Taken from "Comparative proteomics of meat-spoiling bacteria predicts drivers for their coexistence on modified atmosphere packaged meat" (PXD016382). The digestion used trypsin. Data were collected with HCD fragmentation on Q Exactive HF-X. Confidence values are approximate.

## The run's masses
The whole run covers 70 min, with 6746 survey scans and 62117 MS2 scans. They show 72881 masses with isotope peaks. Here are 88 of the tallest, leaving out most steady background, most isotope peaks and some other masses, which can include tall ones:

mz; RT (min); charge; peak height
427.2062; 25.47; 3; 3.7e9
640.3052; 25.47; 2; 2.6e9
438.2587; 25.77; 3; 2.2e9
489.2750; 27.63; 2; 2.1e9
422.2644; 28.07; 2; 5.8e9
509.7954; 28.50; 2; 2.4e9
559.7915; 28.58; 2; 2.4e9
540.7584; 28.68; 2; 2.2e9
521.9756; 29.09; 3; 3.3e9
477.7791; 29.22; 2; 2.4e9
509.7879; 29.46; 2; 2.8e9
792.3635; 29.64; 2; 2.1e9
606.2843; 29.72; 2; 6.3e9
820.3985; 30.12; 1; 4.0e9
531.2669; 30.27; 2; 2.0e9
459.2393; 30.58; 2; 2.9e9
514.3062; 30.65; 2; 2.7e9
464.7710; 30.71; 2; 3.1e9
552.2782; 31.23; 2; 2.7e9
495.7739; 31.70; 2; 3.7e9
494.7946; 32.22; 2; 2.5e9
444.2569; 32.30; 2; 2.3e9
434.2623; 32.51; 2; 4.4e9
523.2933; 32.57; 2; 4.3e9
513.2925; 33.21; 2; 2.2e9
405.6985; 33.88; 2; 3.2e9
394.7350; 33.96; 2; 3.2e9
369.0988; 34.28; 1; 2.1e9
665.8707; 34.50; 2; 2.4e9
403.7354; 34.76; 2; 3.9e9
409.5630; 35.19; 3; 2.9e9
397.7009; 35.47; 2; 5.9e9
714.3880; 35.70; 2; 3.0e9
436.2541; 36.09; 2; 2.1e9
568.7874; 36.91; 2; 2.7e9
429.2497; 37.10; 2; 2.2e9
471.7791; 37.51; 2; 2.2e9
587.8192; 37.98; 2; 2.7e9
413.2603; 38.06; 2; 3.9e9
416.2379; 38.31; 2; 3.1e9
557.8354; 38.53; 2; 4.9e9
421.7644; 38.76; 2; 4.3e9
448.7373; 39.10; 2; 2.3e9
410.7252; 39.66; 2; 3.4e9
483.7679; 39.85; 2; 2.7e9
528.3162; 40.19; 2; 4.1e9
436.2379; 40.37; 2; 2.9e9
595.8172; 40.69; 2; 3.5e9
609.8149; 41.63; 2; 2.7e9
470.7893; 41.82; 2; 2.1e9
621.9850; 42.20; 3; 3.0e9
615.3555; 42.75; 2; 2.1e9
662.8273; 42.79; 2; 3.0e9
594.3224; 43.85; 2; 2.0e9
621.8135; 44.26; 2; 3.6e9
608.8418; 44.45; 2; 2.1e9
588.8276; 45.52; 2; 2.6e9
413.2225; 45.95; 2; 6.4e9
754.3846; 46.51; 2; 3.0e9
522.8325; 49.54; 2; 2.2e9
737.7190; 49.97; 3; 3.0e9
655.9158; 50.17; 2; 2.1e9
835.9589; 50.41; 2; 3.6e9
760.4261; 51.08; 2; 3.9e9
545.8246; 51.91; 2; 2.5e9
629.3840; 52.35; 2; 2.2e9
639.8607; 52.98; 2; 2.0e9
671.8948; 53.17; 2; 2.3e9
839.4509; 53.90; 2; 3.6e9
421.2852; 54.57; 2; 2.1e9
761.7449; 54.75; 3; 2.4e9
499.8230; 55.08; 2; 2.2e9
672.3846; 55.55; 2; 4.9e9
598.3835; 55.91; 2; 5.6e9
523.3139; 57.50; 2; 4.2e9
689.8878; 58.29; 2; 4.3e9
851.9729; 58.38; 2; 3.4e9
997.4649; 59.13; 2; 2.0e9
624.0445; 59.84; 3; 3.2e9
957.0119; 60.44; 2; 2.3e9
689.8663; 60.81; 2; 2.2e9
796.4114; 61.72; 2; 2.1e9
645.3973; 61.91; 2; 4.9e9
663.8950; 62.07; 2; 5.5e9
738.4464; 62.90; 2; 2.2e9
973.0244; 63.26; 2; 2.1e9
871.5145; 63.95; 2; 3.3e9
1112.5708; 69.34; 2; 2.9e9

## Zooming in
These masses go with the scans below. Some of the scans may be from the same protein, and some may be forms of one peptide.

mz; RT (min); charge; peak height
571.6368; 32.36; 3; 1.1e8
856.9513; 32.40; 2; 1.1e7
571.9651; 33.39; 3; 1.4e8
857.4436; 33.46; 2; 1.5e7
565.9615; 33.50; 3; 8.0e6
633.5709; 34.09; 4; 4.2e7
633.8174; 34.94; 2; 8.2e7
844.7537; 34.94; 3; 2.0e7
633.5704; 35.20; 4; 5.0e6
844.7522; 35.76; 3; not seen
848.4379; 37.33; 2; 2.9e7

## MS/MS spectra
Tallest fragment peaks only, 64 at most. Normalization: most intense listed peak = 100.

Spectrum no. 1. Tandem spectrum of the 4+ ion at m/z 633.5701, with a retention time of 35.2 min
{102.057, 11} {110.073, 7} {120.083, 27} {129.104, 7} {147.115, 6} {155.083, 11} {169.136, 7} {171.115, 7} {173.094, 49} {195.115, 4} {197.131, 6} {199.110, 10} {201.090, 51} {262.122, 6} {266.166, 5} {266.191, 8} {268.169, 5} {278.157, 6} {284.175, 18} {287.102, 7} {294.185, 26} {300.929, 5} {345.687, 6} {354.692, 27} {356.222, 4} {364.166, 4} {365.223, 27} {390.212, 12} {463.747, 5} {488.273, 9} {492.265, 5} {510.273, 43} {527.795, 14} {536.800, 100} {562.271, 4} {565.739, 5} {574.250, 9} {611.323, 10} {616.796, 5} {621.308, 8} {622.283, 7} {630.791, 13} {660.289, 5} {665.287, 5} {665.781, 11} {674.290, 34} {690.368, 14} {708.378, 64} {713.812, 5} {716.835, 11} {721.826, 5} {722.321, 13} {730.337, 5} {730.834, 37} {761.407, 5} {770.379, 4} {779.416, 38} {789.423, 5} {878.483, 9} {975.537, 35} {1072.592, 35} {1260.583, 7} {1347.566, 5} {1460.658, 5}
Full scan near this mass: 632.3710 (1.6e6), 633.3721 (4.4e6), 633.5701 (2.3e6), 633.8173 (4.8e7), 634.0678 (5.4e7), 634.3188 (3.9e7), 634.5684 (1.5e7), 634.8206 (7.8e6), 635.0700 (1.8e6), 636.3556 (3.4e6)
Candidate: AEFNDNKQNNGNIPPVAPTPEHK
Conf.: 0.90
From: Stress response regulator gls24 homolog (CKN69_00100, A0A7Z8G6Y4)
Fragment matches: 102.06 imm E, 110.07 imm H, 120.08 imm F, 129.10 y1-H2O+, 147.12 y1+, 169.14 internal-PV-CO, 171.12 internal-VA, 173.09 a2+, 195.12 internal-PP, 197.13 internal-PV, 199.11 internal-PT, 201.09 b2+, 262.12 internal-FN, 266.17 y2-H2O+, 268.17 internal-PVA, 284.18 y2+, 294.19 internal-PPV, 345.69 y6-H2O++, 354.69 y6++, 364.17 internal-PEH, 365.22 internal-PPVA, 390.21 y7++, 488.27 y9++, 492.27 y4-H2O+, 510.27 y4+, 527.80 y10-H2O++, 536.80 y10++, 562.27 internal-PTPEH, 611.32 y5+, 665.29 b12-NH3++, 690.37 y6-H2O+, 708.38 y6+, 721.83 b13-NH3++, 730.34 b13++, 761.41 y7-H2O+, 779.42 y7+, 878.48 y8+, 975.54 y9+, 1072.59 y10+

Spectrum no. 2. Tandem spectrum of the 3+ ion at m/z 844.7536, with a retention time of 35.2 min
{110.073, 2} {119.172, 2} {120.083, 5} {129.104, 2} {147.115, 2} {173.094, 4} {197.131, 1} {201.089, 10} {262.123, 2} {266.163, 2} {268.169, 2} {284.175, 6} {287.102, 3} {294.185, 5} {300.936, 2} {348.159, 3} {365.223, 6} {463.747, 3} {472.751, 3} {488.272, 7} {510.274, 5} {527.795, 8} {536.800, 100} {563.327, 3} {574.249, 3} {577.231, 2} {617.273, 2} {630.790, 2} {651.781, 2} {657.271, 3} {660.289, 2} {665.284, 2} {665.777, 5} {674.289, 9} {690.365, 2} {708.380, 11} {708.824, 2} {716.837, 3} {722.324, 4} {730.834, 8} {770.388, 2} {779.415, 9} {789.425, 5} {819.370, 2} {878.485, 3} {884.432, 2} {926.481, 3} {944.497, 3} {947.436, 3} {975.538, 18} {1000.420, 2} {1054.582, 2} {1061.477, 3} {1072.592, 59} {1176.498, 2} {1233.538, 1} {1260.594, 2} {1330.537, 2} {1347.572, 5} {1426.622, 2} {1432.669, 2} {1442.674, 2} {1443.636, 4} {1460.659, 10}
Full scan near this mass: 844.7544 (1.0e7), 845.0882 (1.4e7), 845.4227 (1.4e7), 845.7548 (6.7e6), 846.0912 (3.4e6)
Against scan 1, the neutral mass is about 0.99 Da heavier. Recurring here: that scan's y4+, y6+, y7+, y8+, y9+, y9++, y10+ and y10++. Shifted by that mass, divided by the ion's charge: scan 1's b13++ to 730.83.
Candidate: AEFNDNKQNN[Deamidated]GNIPPVAPTPEHK
Conf.: 0.95
From: Stress response regulator gls24 homolog (CKN69_00100, A0A7Z8G6Y4)
Fragment matches: 110.07 imm H, 120.08 imm F, 129.10 y1-H2O+, 147.12 y1+, 173.09 a2+, 197.13 internal-PV, 201.09 b2+, 262.12 internal-FN, 266.16 y2-H2O+, 268.17 internal-PVA, 284.18 y2+, 287.10 internal-NN[Deamidated]G, 294.19 internal-PPV, 348.16 b3+, 365.22 internal-PPVA, 488.27 y9++, 510.27 y4+, 527.80 y10-H2O++, 536.80 y10++, 563.33 internal-PPVAPT, 577.23 b5+, 617.27 b11++, 665.28 b12-H2O++, 665.78 b12-NH3++, 674.29 b12++, 690.37 y6-H2O+, 708.38 y6+, 722.32 b13-NH3++, 730.83 b13++, 779.42 y7+, 819.37 b7+, 878.49 y8+, 947.44 b8+, 975.54 y9+, 1054.58 y10-H2O+, 1061.48 b9+, 1072.59 y10+, 1176.50 b10+, 1233.54 b11+, 1330.54 b12-NH3+, 1347.57 b12+, 1432.67 a13+, 1443.64 b13-NH3+, 1460.66 b13+

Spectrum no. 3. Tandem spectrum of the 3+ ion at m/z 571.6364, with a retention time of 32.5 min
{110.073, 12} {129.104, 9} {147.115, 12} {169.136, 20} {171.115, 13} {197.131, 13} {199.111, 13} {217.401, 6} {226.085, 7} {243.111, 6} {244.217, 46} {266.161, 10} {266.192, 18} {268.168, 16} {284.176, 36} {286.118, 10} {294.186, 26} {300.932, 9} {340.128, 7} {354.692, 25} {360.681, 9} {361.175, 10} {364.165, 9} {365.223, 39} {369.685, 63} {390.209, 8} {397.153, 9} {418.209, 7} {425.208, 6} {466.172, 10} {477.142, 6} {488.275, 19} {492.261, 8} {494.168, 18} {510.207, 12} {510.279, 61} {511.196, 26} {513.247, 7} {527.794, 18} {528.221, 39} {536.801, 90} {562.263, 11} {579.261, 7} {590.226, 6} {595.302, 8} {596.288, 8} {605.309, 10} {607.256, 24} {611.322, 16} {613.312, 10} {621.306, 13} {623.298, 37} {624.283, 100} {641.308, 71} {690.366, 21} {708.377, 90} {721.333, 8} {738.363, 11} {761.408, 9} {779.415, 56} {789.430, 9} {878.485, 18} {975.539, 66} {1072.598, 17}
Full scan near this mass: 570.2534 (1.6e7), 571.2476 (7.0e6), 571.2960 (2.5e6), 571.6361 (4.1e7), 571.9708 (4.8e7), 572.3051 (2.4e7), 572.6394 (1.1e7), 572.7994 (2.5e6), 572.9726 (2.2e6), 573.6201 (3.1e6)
Relative to scan 1, this peptide measures about 818.36 Da lighter. Shared peaks include scan 1's y6++, y7+, y7++, y8+, y9+, y9++, y10+ and y10++.
Candidate: QNNGNIPPVAPTPEHK
Conf.: 0.99
From: Stress response regulator gls24 homolog (CKN69_00100, A0A7Z8G6Y4)
Fragment matches: 110.07 imm H, 129.10 y1-H2O+, 147.12 y1+, 169.14 internal-PV-CO, 171.12 internal-VA, 197.13 internal-PV, 199.11 internal-PT, 226.09 b2-NH3+, 243.11 b2+, 268.17 internal-PVA, 284.18 y2+, 286.12 internal-NNG, 294.19 internal-PPV, 340.13 b3-NH3+, 354.69 y6++, 364.17 internal-PEH, 365.22 internal-PPVA, 390.21 y7++, 397.15 b4-NH3+, 425.21 internal-PTPE, 488.28 y9++, 492.26 y4-H2O+, 510.21 b5-H2O+, 510.28 y4+, 511.20 b5-NH3+, 527.79 y10-H2O++, 528.22 b5+, 536.80 y10++, 611.32 y5+, 613.31 a6+, 623.30 b6-H2O+, 624.28 b6-NH3+, 641.31 b6+, 690.37 y6-H2O+, 708.38 y6+, 721.33 b7-NH3+, 738.36 b7+, 761.41 y7-H2O+, 779.42 y7+, 878.49 y8+, 975.54 y9+, 1072.60 y10+

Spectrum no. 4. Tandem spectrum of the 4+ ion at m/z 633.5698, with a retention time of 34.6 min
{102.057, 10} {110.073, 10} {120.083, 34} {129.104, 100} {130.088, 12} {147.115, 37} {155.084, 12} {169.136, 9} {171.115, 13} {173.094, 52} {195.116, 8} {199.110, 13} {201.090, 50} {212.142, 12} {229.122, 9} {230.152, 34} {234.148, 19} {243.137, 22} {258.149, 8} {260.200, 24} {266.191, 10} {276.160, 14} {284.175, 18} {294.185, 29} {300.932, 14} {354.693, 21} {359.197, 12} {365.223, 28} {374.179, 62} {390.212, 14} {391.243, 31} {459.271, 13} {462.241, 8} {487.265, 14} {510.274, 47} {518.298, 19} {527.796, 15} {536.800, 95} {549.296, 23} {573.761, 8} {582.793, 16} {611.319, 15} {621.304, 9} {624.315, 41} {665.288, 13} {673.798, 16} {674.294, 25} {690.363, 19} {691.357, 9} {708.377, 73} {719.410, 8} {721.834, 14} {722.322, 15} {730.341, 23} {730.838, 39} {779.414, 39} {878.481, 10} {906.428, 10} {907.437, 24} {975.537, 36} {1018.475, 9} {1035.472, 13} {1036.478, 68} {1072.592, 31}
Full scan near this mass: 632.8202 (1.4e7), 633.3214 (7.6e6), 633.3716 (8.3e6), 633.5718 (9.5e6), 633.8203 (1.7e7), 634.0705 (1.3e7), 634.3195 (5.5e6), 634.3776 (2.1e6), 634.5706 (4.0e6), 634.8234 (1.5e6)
Same precursor as scan 1. Shared peaks include scan 1's y6+, y6++, y7+, y7++, y8+, y9+, y10+ and y10++.
Candidate: AEFNDNKQNNGNIPPVAPTPEHK
Conf.: 0.99
From: Stress response regulator gls24 homolog (CKN69_00100, A0A7Z8G6Y4)
Fragment matches: 102.06 imm E, 110.07 imm H, 120.08 imm F, 129.10 y1-H2O+, 130.09 y1-NH3+, 147.12 y1+, 171.12 internal-VA, 173.09 a2+, 195.12 internal-PP, 199.11 internal-PT, 201.09 b2+, 284.18 y2+, 294.19 internal-PPV, 354.69 y6++, 365.22 internal-PPVA, 390.21 y7++, 510.27 y4+, 527.80 y10-H2O++, 536.80 y10++, 611.32 y5+, 665.29 b12-NH3++, 673.80 b12++, 674.29 b12++ iso1, 690.36 y6-H2O+, 708.38 y6+, 721.83 b13-NH3++, 730.34 b13++, 730.84 b13++ iso1, 779.41 y7+, 878.48 y8+, 975.54 y9+, 1072.59 y10+
Likely interfering peptide: TKETDDIWEK, 2+, precursor 632.82. Ions: 230.15 b2+, 276.16 y2+, 359.20 b3+, 462.24 y3+, 906.43 y7+, 1035.47 y8+

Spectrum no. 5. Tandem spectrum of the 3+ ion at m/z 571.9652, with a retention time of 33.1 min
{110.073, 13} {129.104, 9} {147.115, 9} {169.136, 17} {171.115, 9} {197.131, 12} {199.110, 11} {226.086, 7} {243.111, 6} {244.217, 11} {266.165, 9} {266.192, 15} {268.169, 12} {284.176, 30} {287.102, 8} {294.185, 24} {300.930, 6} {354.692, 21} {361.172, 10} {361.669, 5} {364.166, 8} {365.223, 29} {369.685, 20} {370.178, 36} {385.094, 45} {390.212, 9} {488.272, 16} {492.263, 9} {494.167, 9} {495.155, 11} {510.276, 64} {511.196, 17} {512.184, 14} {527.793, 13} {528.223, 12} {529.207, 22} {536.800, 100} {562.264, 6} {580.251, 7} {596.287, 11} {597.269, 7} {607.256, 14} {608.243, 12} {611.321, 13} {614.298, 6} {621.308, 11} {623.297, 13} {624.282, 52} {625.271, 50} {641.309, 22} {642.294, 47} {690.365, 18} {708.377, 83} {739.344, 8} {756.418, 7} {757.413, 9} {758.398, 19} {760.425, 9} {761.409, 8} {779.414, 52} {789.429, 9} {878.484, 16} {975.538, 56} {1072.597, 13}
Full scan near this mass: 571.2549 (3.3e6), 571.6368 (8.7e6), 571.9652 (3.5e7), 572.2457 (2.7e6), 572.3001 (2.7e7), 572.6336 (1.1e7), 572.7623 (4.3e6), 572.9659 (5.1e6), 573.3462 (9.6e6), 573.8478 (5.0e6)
Relative to scan 3, this peptide measures about 0.99 Da heavier. The peaks in common include that scan's y6++, y7+, y7++, y8+, y9+, y9++, y10+ and y10++. Shifted by that mass: that scan's b5+ to 529.21, b6+ to 642.29, b7+ to 739.34.
Candidate: QNN[Deamidated]GNIPPVAPTPEHK
Conf.: 0.85
Runners-up: QNNGN[Deamidated]IPPVAPTPEHK (prob. 0.10)
From: Stress response regulator gls24 homolog (CKN69_00100, A0A7Z8G6Y4)
Fragment matches for the leading candidate: 110.07 imm H, 129.10 y1-H2O+, 147.12 y1+, 169.14 internal-PV-CO, 171.12 internal-VA, 197.13 internal-PV, 199.11 internal-PT, 226.09 b2-NH3+, 243.11 b2+, 266.17 y2-H2O+, 268.17 internal-PVA, 284.18 y2+, 287.10 internal-NN[Deamidated]G, 294.19 internal-PPV, 354.69 y6++, 364.17 internal-PEH, 365.22 internal-PPVA, 390.21 y7++, 488.27 y9++, 492.26 y4-H2O+, 510.28 y4+, 511.20 b5-H2O+, 512.18 b5-NH3+, 527.79 y10-H2O++, 529.21 b5+, 536.80 y10++, 611.32 y5+, 614.30 a6+, 624.28 b6-H2O+, 625.27 b6-NH3+, 642.29 b6+, 690.37 y6-H2O+, 708.38 y6+, 739.34 b7+, 761.41 y7-H2O+, 779.41 y7+, 878.48 y8+, 975.54 y9+, 1072.60 y10+

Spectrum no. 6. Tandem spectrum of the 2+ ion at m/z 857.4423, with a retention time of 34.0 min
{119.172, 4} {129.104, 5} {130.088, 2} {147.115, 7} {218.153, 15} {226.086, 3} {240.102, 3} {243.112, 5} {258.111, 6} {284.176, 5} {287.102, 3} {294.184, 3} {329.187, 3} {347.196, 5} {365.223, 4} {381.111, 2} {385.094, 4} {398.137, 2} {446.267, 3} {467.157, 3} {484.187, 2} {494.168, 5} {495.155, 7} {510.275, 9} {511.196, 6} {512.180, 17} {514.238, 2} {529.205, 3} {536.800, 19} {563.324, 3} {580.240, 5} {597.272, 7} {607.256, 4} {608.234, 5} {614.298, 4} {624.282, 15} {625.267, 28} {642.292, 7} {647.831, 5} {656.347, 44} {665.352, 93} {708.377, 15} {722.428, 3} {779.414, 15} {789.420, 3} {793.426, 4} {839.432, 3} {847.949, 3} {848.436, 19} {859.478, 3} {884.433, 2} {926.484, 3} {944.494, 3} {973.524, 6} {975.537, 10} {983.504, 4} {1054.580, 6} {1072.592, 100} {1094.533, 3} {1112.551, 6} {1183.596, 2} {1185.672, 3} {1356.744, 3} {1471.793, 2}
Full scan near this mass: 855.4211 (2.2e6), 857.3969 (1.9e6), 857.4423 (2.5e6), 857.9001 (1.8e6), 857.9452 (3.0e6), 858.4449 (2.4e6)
The same neutral mass as scan 5, in a different charge state. Shared peaks include that scan's y1+, y2+, y4+, y6+, y7+, y9+, y10+ and y10++.
Candidate: QNN[Deamidated]GNIPPVAPTPEHK
Conf.: 0.98
From: Stress response regulator gls24 homolog (CKN69_00100, A0A7Z8G6Y4)
Fragment matches: 129.10 y1-H2O+, 130.09 y1-NH3+, 147.12 y1+, 226.09 b2-NH3+, 243.11 b2+, 284.18 y2+, 287.10 internal-NN[Deamidated]G, 294.18 internal-PPV, 365.22 internal-PPVA, 398.14 b4-NH3+, 510.28 y4+, 511.20 b5-H2O+, 512.18 b5-NH3+, 529.21 b5+, 536.80 y10++, 563.32 internal-PPVAPT, 614.30 a6+, 624.28 b6-H2O+, 625.27 b6-NH3+, 642.29 b6+, 708.38 y6+, 779.41 y7+, 848.44 p-H2O++, 975.54 y9+, 1054.58 y10-H2O+, 1072.59 y10+, 1185.67 y11+, 1356.74 y13+

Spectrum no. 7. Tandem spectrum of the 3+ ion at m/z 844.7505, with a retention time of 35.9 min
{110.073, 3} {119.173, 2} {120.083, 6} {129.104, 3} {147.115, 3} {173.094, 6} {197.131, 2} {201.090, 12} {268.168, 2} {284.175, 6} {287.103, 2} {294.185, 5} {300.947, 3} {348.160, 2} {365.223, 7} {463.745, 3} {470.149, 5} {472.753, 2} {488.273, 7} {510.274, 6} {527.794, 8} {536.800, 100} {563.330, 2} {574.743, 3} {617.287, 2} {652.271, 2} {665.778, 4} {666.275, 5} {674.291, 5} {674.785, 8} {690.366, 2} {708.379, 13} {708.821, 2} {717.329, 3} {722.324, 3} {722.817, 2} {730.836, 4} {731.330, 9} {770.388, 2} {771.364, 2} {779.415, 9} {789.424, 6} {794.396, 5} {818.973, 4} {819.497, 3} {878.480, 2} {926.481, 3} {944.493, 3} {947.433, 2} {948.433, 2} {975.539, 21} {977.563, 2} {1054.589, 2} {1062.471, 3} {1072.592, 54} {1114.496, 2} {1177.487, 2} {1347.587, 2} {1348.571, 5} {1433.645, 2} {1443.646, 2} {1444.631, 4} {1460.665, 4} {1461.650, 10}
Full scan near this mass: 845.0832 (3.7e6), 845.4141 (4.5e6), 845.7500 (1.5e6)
Candidate: AEFNDNKQN[Deamidated]NGNIPPVAPTPEHK
Conf.: 0.40
Runners-up: AEFNDNKQNN[Deamidated]GNIPPVAPTPEHK (prob. 0.35); AEFNDN[Deamidated]KQNNGNIPPVAPTPEHK (prob. 0.10); AEFN[Deamidated]DNKQNNGNIPPVAPTPEHK (prob. 0.05)
From: Stress response regulator gls24 homolog (CKN69_00100, A0A7Z8G6Y4)
Fragment matches for the leading candidate: 110.07 imm H, 120.08 imm F, 129.10 y1-H2O+, 147.12 y1+, 173.09 a2+, 197.13 internal-PV, 201.09 b2+, 268.17 internal-PVA, 284.18 y2+, 287.10 internal-N[Deamidated]NG, 294.19 internal-PPV, 348.16 b3+, 365.22 internal-PPVA, 488.27 y9++, 510.27 y4+, 527.79 y10-H2O++, 536.80 y10++, 563.33 internal-PPVAPT, 665.78 b12-NH3++, 666.28 b12-NH3++ iso1, 674.29 b12++, 690.37 y6-H2O+, 708.38 y6+, 722.32 b13-NH3++, 730.84 b13++, 779.42 y7+, 878.48 y8+, 947.43 b8+, 948.43 b8+ iso1, 975.54 y9+, 1054.59 y10-H2O+, 1062.47 b9+, 1072.59 y10+, 1460.67 b13+

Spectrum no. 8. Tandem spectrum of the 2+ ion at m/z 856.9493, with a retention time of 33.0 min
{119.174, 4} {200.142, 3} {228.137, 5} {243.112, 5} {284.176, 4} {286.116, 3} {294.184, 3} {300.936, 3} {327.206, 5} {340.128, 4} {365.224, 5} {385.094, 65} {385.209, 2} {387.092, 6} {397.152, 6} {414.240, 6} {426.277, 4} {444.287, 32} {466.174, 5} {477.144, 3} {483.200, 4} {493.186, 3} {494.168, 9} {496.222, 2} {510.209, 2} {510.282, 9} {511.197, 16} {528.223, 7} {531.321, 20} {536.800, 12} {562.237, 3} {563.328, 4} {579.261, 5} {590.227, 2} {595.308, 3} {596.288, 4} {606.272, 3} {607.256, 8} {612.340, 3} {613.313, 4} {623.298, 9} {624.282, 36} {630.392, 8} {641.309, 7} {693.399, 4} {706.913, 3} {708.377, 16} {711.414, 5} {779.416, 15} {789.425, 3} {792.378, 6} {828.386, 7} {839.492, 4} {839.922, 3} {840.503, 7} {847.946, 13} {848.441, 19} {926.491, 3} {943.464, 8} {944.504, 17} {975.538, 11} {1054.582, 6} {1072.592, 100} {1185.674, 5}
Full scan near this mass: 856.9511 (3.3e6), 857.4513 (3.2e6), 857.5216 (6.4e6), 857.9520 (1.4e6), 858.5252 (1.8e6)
The same neutral mass as scan 3, in a different charge state. The peaks in common include scan 3's b5+, b6+, y2+, y6+, y7+, y9+, y10+ and y10++.
Candidate: QNNGNIPPVAPTPEHK
Conf.: 0.90
From: Stress response regulator gls24 homolog (CKN69_00100, A0A7Z8G6Y4)
Fragment matches: 200.14 internal-NI-CO, 228.14 internal-NI, 243.11 b2+, 284.18 y2+, 286.12 internal-NNG, 294.18 internal-PPV, 340.13 b3-NH3+, 365.22 internal-PPVA, 397.15 b4-NH3+, 510.21 b5-H2O+, 511.20 b5-NH3+, 528.22 b5+, 536.80 y10++, 563.33 internal-PPVAPT, 613.31 a6+, 623.30 b6-H2O+, 624.28 b6-NH3+, 641.31 b6+, 708.38 y6+, 779.42 y7+, 847.95 p-H2O++, 848.44 p-NH3++, 975.54 y9+, 1054.58 y10-H2O+, 1072.59 y10+, 1185.67 y11+

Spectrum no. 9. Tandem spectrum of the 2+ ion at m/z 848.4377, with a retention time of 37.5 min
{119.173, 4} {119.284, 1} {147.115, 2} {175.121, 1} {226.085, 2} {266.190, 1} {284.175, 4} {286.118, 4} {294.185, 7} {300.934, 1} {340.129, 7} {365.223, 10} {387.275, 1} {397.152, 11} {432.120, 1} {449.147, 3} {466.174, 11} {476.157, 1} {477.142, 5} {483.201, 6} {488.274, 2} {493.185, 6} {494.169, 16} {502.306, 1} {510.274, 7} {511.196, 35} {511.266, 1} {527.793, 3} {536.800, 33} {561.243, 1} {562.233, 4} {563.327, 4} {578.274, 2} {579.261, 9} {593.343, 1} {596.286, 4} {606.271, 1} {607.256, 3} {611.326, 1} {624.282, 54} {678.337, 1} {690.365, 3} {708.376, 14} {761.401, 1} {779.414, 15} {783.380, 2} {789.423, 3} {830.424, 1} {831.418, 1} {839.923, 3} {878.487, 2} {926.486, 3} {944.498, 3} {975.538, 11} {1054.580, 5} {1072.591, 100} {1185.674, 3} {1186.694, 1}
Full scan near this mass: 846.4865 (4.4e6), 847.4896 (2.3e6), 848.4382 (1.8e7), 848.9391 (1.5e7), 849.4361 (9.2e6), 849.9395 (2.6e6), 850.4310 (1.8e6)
Relative to scan 8, this peptide measures about 17.02 Da lighter. The peaks in common include scan 8's y2+, y6+, y7+, y9+, y10+, y10++ and y11+. Shifted by that mass: that scan's b2+ to 226.09, b5+ to 511.20, b6+ to 624.28.
Candidate: [Gln->pyro-Glu]-QNNGNIPPVAPTPEHK
Conf.: 0.99
From: Stress response regulator gls24 homolog (CKN69_00100, A0A7Z8G6Y4)
Fragment matches: 147.12 y1+, 226.09 b2+, 284.18 y2+, 286.12 internal-NNG, 294.19 internal-PPV, 340.13 b3+, 365.22 internal-PPVA, 397.15 b4+, 483.20 a5+, 488.27 y9++, 493.19 b5-H2O+, 494.17 b5-NH3+, 510.27 y4+, 511.20 b5+, 527.79 y10-H2O++, 536.80 y10++, 563.33 internal-PPVAPT, 593.34 y11++, 596.29 a6+, 606.27 b6-H2O+, 607.26 b6-NH3+, 611.33 y5+, 624.28 b6+, 690.37 y6-H2O+, 708.38 y6+, 761.40 y7-H2O+, 779.41 y7+, 839.92 p-NH3++, 878.49 y8+, 975.54 y9+, 1054.58 y10-H2O+, 1072.59 y10+, 1185.67 y11+

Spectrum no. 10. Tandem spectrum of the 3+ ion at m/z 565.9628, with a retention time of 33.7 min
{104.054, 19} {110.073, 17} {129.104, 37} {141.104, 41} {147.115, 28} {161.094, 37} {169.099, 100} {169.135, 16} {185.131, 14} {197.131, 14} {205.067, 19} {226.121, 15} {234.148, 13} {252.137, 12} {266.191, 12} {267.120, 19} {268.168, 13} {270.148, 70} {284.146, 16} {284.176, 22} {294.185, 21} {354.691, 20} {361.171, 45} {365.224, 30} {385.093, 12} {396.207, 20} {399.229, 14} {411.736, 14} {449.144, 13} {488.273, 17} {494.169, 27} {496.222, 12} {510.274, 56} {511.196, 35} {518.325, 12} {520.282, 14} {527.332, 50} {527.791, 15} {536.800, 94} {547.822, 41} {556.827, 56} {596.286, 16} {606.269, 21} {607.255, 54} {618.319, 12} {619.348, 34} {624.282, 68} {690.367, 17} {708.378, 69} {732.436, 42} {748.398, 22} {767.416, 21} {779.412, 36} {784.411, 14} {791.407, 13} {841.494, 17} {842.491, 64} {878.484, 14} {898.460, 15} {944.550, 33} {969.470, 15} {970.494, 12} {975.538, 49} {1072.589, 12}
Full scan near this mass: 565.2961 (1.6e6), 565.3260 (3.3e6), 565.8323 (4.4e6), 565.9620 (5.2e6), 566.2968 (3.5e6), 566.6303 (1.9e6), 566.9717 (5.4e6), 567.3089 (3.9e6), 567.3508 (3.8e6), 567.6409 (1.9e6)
Same neutral mass as scan 9, at another charge, but 4 min earlier. The peaks in common include scan 9's y4+, y6+, y7+, y8+, y9+, y9++, y10+ and y10++.
Candidate: [Gln->pyro-Glu]-QNNGNIPPVAPTPEHK
Conf.: 0.99
From: Stress response regulator gls24 homolog (CKN69_00100, A0A7Z8G6Y4)
Fragment matches: 110.07 imm H, 129.10 y1-H2O+, 147.12 y1+, 252.14 internal-APT-H2O, 268.17 internal-PVA, 270.15 internal-APT, 284.18 y2+, 294.19 internal-PPV, 354.69 y6++, 365.22 internal-PPVA, 488.27 y9++, 494.17 b5-NH3+, 510.27 y4+, 511.20 b5+, 527.79 y10-H2O++, 536.80 y10++, 596.29 a6+, 606.27 b6-H2O+, 607.26 b6-NH3+, 624.28 b6+, 690.37 y6-H2O+, 708.38 y6+, 779.41 y7+, 784.41 y15-NH3++, 878.48 y8+, 970.49 b10-H2O+, 975.54 y9+, 1072.59 y10+

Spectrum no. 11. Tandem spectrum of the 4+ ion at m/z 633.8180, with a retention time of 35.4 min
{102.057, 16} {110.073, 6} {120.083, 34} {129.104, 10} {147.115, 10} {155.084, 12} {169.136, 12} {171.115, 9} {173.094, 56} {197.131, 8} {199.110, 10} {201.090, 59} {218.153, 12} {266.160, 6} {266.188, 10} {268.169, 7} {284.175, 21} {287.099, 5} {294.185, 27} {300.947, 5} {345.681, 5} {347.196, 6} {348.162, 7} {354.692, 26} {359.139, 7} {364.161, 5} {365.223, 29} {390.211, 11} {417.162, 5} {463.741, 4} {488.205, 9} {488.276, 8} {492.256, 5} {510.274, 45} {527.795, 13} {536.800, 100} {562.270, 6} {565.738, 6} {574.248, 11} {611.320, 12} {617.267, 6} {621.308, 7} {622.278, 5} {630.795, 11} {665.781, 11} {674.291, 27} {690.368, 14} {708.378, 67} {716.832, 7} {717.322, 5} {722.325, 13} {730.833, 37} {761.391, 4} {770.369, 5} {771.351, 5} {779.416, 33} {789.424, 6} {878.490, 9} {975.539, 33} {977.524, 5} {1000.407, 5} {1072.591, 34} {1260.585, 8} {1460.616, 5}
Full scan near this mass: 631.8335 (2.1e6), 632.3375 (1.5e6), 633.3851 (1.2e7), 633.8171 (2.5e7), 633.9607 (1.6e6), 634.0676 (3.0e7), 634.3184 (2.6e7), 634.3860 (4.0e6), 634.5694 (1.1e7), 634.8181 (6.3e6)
The same neutral mass as scan 2, in a different charge state and at about the same time. Shared peaks include scan 2's y4+, y6+, y7+, y8+, y9+, y9++, y10+ and y10++.
Candidate: AEFNDNKQNN[Deamidated]GNIPPVAPTPEHK
Conf.: 0.55
Runners-up: AEFNDN[Deamidated]KQNNGNIPPVAPTPEHK (prob. 0.15); AEFNDNKQN[Deamidated]NGNIPPVAPTPEHK (prob. 0.15); AEFN[Deamidated]DNKQNNGNIPPVAPTPEHK (prob. 0.15)
From: Stress response regulator gls24 homolog (CKN69_00100, A0A7Z8G6Y4)
Fragment matches for the leading candidate: 102.06 imm E, 110.07 imm H, 120.08 imm F, 129.10 y1-H2O+, 147.12 y1+, 169.14 internal-PV-CO, 171.12 internal-VA, 173.09 a2+, 197.13 internal-PV, 199.11 internal-PT, 201.09 b2+, 268.17 internal-PVA, 284.18 y2+, 294.19 internal-PPV, 348.16 b3+, 354.69 y6++, 365.22 internal-PPVA, 390.21 y7++, 488.28 y9++, 510.27 y4+, 527.80 y10-H2O++, 536.80 y10++, 562.27 internal-PTPEH, 611.32 y5+, 617.27 b11++, 665.78 b12-NH3++, 674.29 b12++, 690.37 y6-H2O+, 708.38 y6+, 722.33 b13-NH3++, 730.83 b13++, 779.42 y7+, 878.49 y8+, 975.54 y9+, 1072.59 y10+

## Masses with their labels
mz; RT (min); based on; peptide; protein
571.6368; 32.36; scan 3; QNNGNIPPVAPTPEHK; Stress response regulator gls24 homolog (A0A7Z8G6Y4)
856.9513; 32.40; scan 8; QNNGNIPPVAPTPEHK; Stress response regulator gls24 homolog (A0A7Z8G6Y4)
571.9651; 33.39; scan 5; QNN[Deamidated]GNIPPVAPTPEHK (site uncertain); Stress response regulator gls24 homolog (A0A7Z8G6Y4)
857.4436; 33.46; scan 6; QNN[Deamidated]GNIPPVAPTPEHK; Stress response regulator gls24 homolog (A0A7Z8G6Y4)
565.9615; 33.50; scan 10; [Gln->pyro-Glu]-QNNGNIPPVAPTPEHK; Stress response regulator gls24 homolog (A0A7Z8G6Y4)
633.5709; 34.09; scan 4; AEFNDNKQNNGNIPPVAPTPEHK; Stress response regulator gls24 homolog (A0A7Z8G6Y4)
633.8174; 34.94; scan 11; AEFNDNKQNN[Deamidated]GNIPPVAPTPEHK (site uncertain); Stress response regulator gls24 homolog (A0A7Z8G6Y4)
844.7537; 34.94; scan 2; AEFNDNKQNN[Deamidated]GNIPPVAPTPEHK; Stress response regulator gls24 homolog (A0A7Z8G6Y4)
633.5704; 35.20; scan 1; AEFNDNKQNNGNIPPVAPTPEHK; Stress response regulator gls24 homolog (A0A7Z8G6Y4)
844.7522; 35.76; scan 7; AEFNDNKQN[Deamidated]NGNIPPVAPTPEHK (site uncertain); Stress response regulator gls24 homolog (A0A7Z8G6Y4)
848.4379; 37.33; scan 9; [Gln->pyro-Glu]-QNNGNIPPVAPTPEHK; Stress response regulator gls24 homolog (A0A7Z8G6Y4)

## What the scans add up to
- Scans 1, 2, 3, 4, 5, 6, 7, 8, 9, 10 and 11: 2 peptides of Stress response regulator gls24 homolog (CKN69_00100, A0A7Z8G6Y4). These scans cover residues 2-24 of its 165 residues.